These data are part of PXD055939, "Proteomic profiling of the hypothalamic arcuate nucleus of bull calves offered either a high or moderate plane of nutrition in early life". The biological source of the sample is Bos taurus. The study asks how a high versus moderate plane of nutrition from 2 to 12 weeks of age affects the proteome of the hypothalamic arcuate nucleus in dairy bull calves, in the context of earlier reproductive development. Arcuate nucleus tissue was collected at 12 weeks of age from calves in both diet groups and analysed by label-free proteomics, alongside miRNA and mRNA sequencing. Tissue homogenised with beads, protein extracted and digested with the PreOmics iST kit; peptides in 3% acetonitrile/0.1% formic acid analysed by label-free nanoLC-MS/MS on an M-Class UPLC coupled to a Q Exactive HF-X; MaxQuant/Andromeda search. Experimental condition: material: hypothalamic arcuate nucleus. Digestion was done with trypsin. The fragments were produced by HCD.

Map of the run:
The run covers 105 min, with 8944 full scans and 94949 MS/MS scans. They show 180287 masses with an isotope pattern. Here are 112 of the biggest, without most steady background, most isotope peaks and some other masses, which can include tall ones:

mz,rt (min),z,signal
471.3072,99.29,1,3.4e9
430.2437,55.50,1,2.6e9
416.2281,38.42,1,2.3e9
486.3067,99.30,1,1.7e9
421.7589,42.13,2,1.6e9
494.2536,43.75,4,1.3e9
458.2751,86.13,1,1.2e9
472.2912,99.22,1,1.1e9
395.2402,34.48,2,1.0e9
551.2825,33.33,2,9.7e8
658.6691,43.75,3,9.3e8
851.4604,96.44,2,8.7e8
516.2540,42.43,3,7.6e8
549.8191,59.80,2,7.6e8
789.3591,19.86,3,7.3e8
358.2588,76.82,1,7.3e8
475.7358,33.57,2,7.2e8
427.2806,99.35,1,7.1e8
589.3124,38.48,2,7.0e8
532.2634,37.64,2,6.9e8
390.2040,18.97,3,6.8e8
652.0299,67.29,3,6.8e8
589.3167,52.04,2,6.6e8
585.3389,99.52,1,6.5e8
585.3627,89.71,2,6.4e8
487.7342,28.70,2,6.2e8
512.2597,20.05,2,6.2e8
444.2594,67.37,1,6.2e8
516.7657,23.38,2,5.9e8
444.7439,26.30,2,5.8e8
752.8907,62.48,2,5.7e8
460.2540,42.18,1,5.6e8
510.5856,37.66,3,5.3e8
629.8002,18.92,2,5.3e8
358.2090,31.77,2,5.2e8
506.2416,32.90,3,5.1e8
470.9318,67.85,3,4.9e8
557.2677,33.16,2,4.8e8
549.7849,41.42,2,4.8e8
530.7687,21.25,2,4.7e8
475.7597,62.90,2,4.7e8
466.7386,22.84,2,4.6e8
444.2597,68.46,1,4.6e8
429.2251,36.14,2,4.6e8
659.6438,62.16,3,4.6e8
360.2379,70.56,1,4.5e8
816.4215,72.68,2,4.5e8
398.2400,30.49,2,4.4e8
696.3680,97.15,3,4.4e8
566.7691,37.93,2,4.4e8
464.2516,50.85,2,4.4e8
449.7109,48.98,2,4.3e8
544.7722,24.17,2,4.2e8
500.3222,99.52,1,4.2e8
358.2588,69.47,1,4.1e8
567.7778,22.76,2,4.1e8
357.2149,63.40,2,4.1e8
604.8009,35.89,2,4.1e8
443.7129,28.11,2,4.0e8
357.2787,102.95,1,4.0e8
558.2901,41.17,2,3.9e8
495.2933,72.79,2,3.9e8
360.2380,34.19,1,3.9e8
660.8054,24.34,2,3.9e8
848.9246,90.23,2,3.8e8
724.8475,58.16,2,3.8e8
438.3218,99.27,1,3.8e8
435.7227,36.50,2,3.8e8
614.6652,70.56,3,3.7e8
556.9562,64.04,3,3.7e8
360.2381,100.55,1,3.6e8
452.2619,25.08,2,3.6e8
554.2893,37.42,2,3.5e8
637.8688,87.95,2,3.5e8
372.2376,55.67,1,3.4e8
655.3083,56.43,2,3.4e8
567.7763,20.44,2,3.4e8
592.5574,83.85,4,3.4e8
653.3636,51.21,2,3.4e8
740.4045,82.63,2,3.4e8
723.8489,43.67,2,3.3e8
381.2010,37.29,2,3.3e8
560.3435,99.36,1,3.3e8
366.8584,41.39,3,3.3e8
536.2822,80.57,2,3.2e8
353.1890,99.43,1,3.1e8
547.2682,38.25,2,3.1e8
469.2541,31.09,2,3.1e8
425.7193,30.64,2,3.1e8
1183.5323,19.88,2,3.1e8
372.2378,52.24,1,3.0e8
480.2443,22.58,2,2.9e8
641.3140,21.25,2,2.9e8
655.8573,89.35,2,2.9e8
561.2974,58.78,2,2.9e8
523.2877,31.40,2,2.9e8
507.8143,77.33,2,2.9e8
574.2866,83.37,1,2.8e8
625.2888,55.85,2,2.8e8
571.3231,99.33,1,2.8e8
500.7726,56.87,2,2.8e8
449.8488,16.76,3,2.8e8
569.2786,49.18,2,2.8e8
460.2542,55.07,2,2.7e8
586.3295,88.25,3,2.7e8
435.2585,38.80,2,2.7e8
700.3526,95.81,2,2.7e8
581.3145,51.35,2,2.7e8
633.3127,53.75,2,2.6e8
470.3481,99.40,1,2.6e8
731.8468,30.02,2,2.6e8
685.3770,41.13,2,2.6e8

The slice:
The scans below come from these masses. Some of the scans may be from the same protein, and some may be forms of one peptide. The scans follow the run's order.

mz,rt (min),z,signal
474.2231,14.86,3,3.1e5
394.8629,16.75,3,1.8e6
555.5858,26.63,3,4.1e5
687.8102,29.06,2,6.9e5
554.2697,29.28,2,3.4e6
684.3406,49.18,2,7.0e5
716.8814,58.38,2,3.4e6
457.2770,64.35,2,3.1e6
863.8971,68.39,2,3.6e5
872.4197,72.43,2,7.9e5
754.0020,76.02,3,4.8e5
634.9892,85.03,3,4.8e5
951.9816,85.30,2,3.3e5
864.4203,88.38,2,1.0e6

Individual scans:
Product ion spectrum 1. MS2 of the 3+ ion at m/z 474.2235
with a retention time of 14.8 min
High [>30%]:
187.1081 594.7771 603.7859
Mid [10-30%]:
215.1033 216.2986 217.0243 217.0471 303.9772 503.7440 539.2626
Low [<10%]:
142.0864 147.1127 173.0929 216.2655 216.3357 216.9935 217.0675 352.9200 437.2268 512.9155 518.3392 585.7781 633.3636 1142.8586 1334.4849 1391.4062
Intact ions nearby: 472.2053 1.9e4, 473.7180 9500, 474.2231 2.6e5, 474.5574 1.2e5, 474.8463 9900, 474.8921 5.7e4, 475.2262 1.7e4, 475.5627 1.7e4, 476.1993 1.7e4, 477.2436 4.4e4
Interpreted peaks:
y1 +K	147.1127
y4 +SRK	518.3392
y5 +D	633.3636
y8^2+ +DEE	503.7440
y9^2+ +A	539.2626
y10^2+ +E	603.7859
b2 +DV	215.1033
y7-H2O^2+	437.2268
y10-H2O^2+	594.7771
a2	187.1081
Suggested sequence: DVEADEEDSRKK - 99%
Protein: Eukaryotic translation initiation factor 2 subunit 2 (EIF2S2, Q5E9D0)

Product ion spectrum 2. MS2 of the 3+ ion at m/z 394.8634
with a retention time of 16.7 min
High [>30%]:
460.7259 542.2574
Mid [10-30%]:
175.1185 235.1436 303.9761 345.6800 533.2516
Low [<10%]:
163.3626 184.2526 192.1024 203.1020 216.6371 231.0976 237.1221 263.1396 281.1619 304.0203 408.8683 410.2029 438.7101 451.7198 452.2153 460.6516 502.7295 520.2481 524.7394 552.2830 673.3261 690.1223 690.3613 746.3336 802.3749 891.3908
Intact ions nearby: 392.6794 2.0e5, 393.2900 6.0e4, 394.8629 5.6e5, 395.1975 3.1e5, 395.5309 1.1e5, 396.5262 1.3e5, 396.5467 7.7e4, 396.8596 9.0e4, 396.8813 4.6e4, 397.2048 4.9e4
Interpreted peaks:
y1 +R	175.1185
y3^2+ +TR	216.6371
y4^2+ +E	281.1619
y5 +E	690.3613
y5^2+	345.6800
y6^2+ +E	410.2029
y7^2+ +T	460.7259
y8^2+ +Y	542.2574
b2 +VY	263.1396
y5-NH3	673.3261
y6-NH3	802.3749
y7-H2O^2+	451.7198
y7-NH3^2+	452.2153
y8-H2O^2+	533.2516
a2	235.1436
internal-TE-CO	203.1020
internal-TE	231.0976
Suggested sequence: VYTEEETRR - 99%
Protein: Plectin (PLEC, E1BF59)

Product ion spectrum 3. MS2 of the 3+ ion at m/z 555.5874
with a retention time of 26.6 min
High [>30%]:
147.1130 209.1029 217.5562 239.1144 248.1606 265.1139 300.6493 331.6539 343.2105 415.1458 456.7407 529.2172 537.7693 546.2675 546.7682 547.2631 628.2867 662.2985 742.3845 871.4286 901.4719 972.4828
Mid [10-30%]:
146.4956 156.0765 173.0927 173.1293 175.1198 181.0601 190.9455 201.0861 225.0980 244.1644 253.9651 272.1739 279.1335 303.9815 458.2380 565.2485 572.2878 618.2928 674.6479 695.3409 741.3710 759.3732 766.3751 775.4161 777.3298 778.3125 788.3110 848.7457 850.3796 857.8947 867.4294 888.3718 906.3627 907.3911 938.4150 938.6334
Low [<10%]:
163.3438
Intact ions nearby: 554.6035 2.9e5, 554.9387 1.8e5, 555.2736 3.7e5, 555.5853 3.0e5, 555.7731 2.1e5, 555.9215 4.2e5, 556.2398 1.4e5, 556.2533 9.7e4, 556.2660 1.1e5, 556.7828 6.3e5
Interpreted peaks:
y1 +K	147.1130
y2 +T	248.1606
y5 +SDD	565.2485
y6 +P	662.2985
y6^2+	331.6539
y7 +D	777.3298
y8 +E	906.3627
b6	759.3732
y3-H2O^2+	173.0927
y8-H2O	888.3718
b4-H2O	529.2172
b4-H2O^2+	265.1139
b5-H2O	628.2867
b6-H2O	741.3710
internal-DPSD	415.1458
Suggested sequence: EM(+15.99)NRVLEDPSDDTK - 90%
Protein: Plectin (PLEC, E1BF59)

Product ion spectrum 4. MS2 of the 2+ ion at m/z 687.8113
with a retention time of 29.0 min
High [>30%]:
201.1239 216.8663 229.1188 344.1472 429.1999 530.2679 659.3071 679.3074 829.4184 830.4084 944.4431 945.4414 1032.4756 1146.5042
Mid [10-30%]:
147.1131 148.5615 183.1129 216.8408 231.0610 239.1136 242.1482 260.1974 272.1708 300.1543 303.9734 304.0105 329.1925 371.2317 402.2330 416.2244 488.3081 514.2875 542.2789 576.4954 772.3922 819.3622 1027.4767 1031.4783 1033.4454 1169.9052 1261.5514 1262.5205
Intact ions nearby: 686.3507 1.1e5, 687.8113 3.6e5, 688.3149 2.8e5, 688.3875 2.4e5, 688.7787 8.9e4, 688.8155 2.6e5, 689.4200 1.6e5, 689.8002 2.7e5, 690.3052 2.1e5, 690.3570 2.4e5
Interpreted peaks:
y2 +PR	272.1708
y3 +G	329.1925
y4 +S	416.2244
y5 +N	530.2679
y6 +E	659.3071
y7 +I	772.3922
y8 +G	829.4184
y9 +N(+0.98)	944.4431
y10 +S	1031.4783
y11 +D	1146.5042
b2 +LD	229.1188
b3 +D	344.1472
a2	201.1239
precursor-NH3^2+	679.3074
internal-DD	231.0610
internal-GIE	300.1543
y9 isotope	945.4414
y10 isotope	1032.4756
Suggested sequence: LDDSN(+0.98)GIENSGPR - 98%
Protein: Embigin (EMB, A0AAA9SGX1)

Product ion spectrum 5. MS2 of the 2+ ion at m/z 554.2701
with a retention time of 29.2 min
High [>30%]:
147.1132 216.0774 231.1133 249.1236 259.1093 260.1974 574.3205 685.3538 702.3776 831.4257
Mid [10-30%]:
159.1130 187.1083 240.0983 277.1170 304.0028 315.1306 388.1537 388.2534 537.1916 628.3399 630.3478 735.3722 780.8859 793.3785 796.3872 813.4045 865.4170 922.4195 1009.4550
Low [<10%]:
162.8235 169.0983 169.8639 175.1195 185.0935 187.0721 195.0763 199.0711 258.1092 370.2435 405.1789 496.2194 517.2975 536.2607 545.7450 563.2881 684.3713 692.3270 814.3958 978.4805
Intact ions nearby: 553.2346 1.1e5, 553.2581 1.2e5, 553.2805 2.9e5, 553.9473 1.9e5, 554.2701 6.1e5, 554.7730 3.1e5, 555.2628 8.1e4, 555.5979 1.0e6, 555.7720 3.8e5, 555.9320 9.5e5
Interpreted peaks:
y1 +K	147.1132
y2 +L	260.1974
y3 +Q	388.2534
y4 +E	517.2975
y5 +G	574.3205
y6 +Q	702.3776
y7 +E	831.4257
y8 +F	978.4805
b2 +EF	277.1170
y3-H2O	370.2435
y6-H2O	684.3713
y6-NH3	685.3538
y7-H2O	813.4045
y7-NH3	814.3958
b2-H2O	259.1093
b3-H2O	388.1537
a2	249.1236
internal-GE	187.0721
internal-EQ-H2O	240.0983
internal-EQ	258.1092
internal-EQG	315.1306
internal-FEQ	405.1789
Suggested sequence: EFEQGEQLK - 99%
Protein: Embigin (EMB, A0AAA9SGX1)

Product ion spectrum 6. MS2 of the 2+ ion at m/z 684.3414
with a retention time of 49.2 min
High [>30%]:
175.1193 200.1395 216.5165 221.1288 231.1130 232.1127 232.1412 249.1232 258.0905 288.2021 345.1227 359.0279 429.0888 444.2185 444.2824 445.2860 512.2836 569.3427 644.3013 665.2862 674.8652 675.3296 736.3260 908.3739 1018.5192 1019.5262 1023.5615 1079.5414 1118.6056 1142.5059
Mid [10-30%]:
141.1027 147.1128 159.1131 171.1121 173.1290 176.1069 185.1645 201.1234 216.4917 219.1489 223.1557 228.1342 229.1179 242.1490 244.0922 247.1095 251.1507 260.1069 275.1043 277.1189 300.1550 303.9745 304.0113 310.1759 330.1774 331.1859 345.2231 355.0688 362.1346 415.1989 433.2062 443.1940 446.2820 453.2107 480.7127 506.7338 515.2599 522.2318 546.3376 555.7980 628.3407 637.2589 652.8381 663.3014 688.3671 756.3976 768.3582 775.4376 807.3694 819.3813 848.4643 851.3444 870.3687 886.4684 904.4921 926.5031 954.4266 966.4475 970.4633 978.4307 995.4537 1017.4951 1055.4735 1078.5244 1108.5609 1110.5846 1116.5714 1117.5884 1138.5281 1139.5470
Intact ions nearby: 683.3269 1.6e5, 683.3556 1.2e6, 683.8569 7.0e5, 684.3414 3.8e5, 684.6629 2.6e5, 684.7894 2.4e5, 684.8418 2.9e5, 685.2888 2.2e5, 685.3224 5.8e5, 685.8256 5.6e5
Interpreted peaks:
y1 +R	175.1193
y2 +G	232.1412
y4 +PD	444.2185
y5 +A	515.2599
y6 +L	628.3407
y7 +Q	756.3976
y9 +GL	926.5031
y10 +P	1023.5615
y10^2+	512.2836
y11 +S	1110.5846
y11^2+	555.7980
b2 +C(+57.02)P	258.0905
b3 +S	345.1227
precursor-H2O^2+	675.3296
Suggested sequence: C(+57.02)PSPGLQLAPDGR - 99%
Protein: Nephronectin (NPNT, A0AAA9SAW4)
Likely interfering peptide: NLSTFAVDGGTC(+57.02)K (2+), giving y1 147.1128, b2 228.1342, y5 522.2318, y6 637.2589, y7 736.3260, y8 807.3694

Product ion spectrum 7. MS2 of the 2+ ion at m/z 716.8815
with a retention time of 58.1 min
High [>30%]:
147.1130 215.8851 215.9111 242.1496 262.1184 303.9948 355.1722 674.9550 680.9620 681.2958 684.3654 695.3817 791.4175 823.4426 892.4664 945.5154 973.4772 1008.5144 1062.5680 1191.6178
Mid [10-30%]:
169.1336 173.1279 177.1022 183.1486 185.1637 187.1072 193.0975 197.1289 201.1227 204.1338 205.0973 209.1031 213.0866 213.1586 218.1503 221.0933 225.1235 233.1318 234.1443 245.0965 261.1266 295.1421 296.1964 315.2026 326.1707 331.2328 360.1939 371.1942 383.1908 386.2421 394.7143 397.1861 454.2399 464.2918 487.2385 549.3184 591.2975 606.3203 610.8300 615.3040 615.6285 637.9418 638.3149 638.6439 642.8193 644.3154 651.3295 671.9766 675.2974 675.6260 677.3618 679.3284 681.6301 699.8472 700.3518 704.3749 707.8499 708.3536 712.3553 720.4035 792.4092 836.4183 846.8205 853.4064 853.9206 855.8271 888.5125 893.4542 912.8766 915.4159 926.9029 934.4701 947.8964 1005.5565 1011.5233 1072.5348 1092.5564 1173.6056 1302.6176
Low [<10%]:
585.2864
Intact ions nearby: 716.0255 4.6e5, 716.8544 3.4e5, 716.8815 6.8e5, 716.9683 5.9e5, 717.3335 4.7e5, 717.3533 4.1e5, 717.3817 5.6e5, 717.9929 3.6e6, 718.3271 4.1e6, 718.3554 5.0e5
Interpreted peaks:
y1 +K	147.1130
y2 +S	234.1443
y5 +EEV	591.2975
y6 +I	704.3749
y7 +S	791.4175
y8 +T	892.4664
y9 +L	1005.5565
y10 +G	1062.5680
y11 +E	1191.6178
b2 +LQ	242.1496
b3 +E	371.1942
y3-H2O	315.2026
y11-H2O	1173.6056
y12-NH3	1302.6176
y12-H2O^2+	651.3295
b2-NH3	225.1235
b7-NH3	712.3553
precursor-NH3^2+	708.3536
Suggested sequence: LQEGLTSIEEVSK - 99%
Protein: Plectin (PLEC, E1BF59)
Likely interfering peptide: GFGYGQGAGALVHAQ (2+), giving b2 205.0973, b3 262.1184, y3 355.1722, y4 454.2399, y7 695.3817, y9 823.4426

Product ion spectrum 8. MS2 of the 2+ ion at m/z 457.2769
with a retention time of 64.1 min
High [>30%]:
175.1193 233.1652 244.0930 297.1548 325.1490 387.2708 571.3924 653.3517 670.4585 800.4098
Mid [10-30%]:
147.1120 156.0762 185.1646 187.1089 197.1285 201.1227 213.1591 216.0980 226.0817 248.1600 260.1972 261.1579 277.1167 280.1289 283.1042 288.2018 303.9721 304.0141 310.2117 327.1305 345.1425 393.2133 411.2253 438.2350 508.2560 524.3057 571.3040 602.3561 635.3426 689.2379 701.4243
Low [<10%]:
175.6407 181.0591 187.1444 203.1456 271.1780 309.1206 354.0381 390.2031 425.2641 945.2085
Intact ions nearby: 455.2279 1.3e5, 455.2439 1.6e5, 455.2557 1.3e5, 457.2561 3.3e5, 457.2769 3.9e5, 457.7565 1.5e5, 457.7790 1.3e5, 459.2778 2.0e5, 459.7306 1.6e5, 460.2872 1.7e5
Interpreted peaks:
y1 +R	175.1193
y2 +I	288.2018
y3 +V	387.2708
y5 +LA	571.3924
y6 +V	670.4585
b2 +EN	244.0930
y2-NH3	271.1780
b2-H2O	226.0817
b3-H2O	325.1490
b4-H2O	438.2350
a2	216.0980
Suggested sequence: ENVLAVIR - 99%
Protein: Cochlin (COCH, Q5EA64)
Likely interfering peptide: LFELYTK (2+), giving y1 147.1120, y2 248.1600, b2 261.1579, b3 390.2031, y3 411.2253, y4 524.3057, y5 653.3517

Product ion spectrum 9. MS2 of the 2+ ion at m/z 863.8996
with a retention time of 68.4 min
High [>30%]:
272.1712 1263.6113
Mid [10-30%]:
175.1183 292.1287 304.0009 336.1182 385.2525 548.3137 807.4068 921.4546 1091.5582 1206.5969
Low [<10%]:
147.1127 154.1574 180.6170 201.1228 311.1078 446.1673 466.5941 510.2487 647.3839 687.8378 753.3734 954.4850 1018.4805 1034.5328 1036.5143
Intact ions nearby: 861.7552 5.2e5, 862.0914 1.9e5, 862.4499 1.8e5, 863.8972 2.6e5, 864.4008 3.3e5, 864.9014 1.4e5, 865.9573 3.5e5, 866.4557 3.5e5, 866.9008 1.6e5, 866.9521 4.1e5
Interpreted peaks:
y1 +R	175.1183
y2 +P	272.1712
y3 +I	385.2525
y4 +Y	548.3137
y5 +V	647.3839
y6 +C(+57.02)	807.4068
y7 +N	921.4546
y8 +L	1034.5328
y9 +G	1091.5582
y10 +D	1206.5969
y11 +G	1263.6113
b3 +DGY	336.1182
y12-NH3^2+	687.8378
b4-H2O	446.1673
internal-YQ	292.1287
Suggested sequence: DGYQGDGLNC(+57.02)VYIPR - 99%
Protein: Nephronectin (NPNT, A0AAA9SAW4)

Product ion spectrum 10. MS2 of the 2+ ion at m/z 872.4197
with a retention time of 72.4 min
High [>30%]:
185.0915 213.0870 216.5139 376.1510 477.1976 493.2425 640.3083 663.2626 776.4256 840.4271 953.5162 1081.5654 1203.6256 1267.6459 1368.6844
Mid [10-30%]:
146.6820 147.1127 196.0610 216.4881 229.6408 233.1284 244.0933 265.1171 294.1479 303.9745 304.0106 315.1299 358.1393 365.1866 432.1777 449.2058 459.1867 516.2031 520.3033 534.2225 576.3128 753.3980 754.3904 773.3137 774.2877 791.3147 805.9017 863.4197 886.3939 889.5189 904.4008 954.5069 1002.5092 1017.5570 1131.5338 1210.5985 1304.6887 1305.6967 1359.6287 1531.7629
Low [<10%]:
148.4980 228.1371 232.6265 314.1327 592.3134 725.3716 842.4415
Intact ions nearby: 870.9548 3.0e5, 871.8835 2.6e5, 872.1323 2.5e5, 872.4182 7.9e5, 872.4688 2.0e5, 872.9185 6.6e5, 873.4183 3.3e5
Interpreted peaks:
y1 +K	147.1127
y2 +M(+15.99)	294.1479
y3 +A	365.1866
y4 +Q	493.2425
y5 +F	640.3083
y6 +L	753.3980
y7 +S	840.4271
y8 +I	953.5162
y9 +Q	1081.5654
y10 +E	1210.5985
y11 +G	1267.6459
y12 +T	1368.6844
y13 +Y	1531.7629
b2 +DP	213.0870
b3 +Y	376.1510
b4 +T	477.1976
b5 +G	534.2225
b6 +E	663.2626
b7 +Q	791.3147
b8 +I	904.4008
y5-CH4SO	576.3128
y7-CH4SO	776.4256
y8-CH4SO	889.5189
y12-CH4SO	1304.6887
y14-H2O^2+	805.9017
b3-H2O	358.1393
b4-H2O	459.1867
b5-H2O	516.2031
b7-H2O	773.3137
b7-NH3	774.2877
b8-H2O	886.3939
a2	185.0915
a4	449.2058
precursor-H2O^2+	863.4197
internal-YT	265.1171
internal-GEQ	315.1299
y12-CH4SO isotope	1305.6967
Suggested sequence: DPYTGEQISLFQAM(+15.99)K - 99%
Protein: Plectin (PLEC, E1BF59)

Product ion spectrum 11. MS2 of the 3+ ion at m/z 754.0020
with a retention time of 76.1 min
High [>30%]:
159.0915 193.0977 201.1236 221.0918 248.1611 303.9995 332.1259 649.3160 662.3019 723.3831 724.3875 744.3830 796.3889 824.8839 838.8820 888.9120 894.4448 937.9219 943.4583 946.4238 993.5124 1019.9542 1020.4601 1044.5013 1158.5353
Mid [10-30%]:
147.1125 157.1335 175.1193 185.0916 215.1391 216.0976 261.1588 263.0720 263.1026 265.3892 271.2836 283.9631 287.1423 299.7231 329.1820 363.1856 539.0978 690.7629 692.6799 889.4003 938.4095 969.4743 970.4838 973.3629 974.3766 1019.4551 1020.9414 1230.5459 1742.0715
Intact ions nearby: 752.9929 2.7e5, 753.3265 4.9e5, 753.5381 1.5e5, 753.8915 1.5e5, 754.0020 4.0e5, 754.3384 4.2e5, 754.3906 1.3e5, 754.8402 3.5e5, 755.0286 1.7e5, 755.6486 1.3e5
Interpreted peaks:
y1 +K	147.1125
y2 +T	248.1611
y3 +D	363.1856
y6 +PSD	662.3019
y15^2+	888.9120
y16^2+ +D	946.4238
y17^2+ +F	1019.9542
b2 +GY	221.0918
y16-NH3^2+	937.9219
b14-H2O^2+	838.8820
a2	193.0977
y17^2+ isotope	1020.4601
Suggested sequence: GYFDEEMNRVLQDPSDDTK via the M+1 peak - 80%; else GYFDEEMNRVLEDPSDDTK - 10%
Protein: Plectin (PLEC, E1BF59), if the peptide is right

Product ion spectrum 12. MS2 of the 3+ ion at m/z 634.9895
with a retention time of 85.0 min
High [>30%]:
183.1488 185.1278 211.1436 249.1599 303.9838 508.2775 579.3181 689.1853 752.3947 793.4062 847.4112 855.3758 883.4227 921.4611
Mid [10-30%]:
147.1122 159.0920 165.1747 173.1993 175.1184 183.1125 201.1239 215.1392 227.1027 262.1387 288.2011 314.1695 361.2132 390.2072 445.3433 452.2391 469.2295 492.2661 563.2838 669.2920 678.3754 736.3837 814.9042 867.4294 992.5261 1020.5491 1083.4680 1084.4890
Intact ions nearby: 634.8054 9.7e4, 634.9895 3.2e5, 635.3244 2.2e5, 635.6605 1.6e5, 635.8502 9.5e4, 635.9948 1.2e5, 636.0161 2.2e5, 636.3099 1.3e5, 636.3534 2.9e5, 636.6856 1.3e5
Interpreted peaks:
y1 +K	147.1122
y2 +D	262.1387
y3 +V	361.2132
y4 +F	508.2775
y5 +A	579.3181
y6 +V	678.3754
y7 +D	793.4062
y8 +Q	921.4611
y9 +V	1020.5491
b2 +PI	211.1436
b7	736.3837
b8 +M(+15.99)	883.4227
y8-H2O^2+	452.2391
a2	183.1488
internal-IPEE	469.2295
Suggested sequence: PIPEELGM(+15.99)VQDVAFVDK - 98%
Protein: Cochlin (COCH, Q5EA64)

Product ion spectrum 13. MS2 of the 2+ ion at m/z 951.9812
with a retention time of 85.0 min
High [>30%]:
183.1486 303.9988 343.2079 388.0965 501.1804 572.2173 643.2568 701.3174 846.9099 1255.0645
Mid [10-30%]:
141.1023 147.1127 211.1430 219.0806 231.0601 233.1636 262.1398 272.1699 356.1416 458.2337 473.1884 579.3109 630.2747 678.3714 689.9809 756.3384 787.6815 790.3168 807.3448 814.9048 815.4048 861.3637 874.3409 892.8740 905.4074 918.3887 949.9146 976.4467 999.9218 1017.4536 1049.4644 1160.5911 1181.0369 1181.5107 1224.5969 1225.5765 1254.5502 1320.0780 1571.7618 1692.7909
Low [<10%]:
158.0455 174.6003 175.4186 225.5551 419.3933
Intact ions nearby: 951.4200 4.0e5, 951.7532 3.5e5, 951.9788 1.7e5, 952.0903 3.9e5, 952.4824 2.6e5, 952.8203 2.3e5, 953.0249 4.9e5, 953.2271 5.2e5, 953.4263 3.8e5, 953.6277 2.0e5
The same neutral mass as scan 12, in a different charge state and at about the same time. The peaks in common include that scan's b2, y1, y2, y5 and y6.
Interpreted peaks:
y1 +K	147.1127
y2 +D	262.1398
y5 +AFV	579.3109
y6 +V	678.3714
y11	1224.5969
y15	1692.7909
y15^2+	846.9099
b2 +PI	211.1430
b11	1225.5765
y11-CH4SO	1160.5911
a2	183.1486
Suggested sequence: PIPEELGM(+15.99)VQDVAFVDK - 75%
Protein: Cochlin (COCH, Q5EA64), if the peptide is right

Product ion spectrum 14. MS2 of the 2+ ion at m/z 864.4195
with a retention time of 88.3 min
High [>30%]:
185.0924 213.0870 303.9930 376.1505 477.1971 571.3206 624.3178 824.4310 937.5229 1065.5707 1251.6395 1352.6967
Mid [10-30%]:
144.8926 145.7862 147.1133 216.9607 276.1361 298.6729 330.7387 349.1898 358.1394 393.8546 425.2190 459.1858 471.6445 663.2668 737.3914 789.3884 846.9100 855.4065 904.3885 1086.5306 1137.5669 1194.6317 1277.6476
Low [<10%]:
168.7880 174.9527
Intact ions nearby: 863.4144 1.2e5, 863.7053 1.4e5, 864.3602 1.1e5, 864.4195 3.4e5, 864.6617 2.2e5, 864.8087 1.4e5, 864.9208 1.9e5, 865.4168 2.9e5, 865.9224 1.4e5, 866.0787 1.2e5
Relative to scan 10, this peptide measures about 16.00 Da lighter. The peaks in common include scan 10's b2, b3, b4, b6, b8 and y1. Moved by the same mass: that scan's y3 to 349.1898, y5 to 624.3178, y6 to 737.3914, y7 to 824.4310, y8 to 937.5229.
Interpreted peaks:
y1 +K	147.1133
y3 +AM	349.1898
y5 +FQ	624.3178
y6 +L	737.3914
y7 +S	824.4310
y8 +I	937.5229
y9 +Q	1065.5707
y10 +E	1194.6317
y11 +G	1251.6395
y12 +T	1352.6967
b2 +DP	213.0870
b3 +Y	376.1505
b4 +T	477.1971
b6 +GE	663.2668
b8 +QI	904.3885
b3-H2O	358.1394
b4-H2O	459.1858
b10-H2O	1086.5306
a2	185.0924
precursor-H2O^2+	855.4065
internal-FQ	276.1361
Suggested sequence: DPYTGEQISLFQAMK - 99%
Protein: Plectin (PLEC, E1BF59)

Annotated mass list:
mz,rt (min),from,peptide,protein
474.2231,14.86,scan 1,DVEADEEDSRKK,EIF2S2
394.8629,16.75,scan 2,VYTEEETRR,PLEC
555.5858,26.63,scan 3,EM(+15.99)NRVLEDPSDDTK,PLEC
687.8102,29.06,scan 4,LDDSN(+0.98)GIENSGPR,EMB
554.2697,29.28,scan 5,EFEQGEQLK,EMB
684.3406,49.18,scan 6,C(+57.02)PSPGLQLAPDGR,NPNT
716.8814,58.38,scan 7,LQEGLTSIEEVSK,PLEC
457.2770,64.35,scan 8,ENVLAVIR,COCH
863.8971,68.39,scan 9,DGYQGDGLNC(+57.02)VYIPR,NPNT
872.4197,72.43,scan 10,DPYTGEQISLFQAM(+15.99)K,PLEC
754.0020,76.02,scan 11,GYFDEEMNRVLQDPSDDTK via the M+1 peak (uncertain),"PLEC, if the peptide is right"
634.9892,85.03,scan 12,PIPEELGM(+15.99)VQDVAFVDK,COCH
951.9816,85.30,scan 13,PIPEELGM(+15.99)VQDVAFVDK (uncertain),"COCH, if the peptide is right"
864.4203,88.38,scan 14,DPYTGEQISLFQAMK,PLEC

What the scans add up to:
- Scans 2, 3, 7, 10 and 14: 4 peptides of Plectin (PLEC, E1BF59). These scans cover residues 2903-2917, 3621-3634, 3681-3689 and 4035-4047 of its 4671 residues. Scan 11 may belong here too.
- Scans 4 and 5: 2 peptides of Embigin (EMB, A0AAA9SGX1). These scans cover residues 387-408 of its 417 residues.
- Scans 6 and 9: 2 peptides of Nephronectin (NPNT, A0AAA9SAW4). These scans cover residues 170-182 and 261-275 of its 660 residues.
- Scans 8 and 12: 2 peptides of Cochlin (COCH, Q5EA64). These scans cover residues 304-320 and 428-435 of its 550 residues. Scan 13 may belong here too.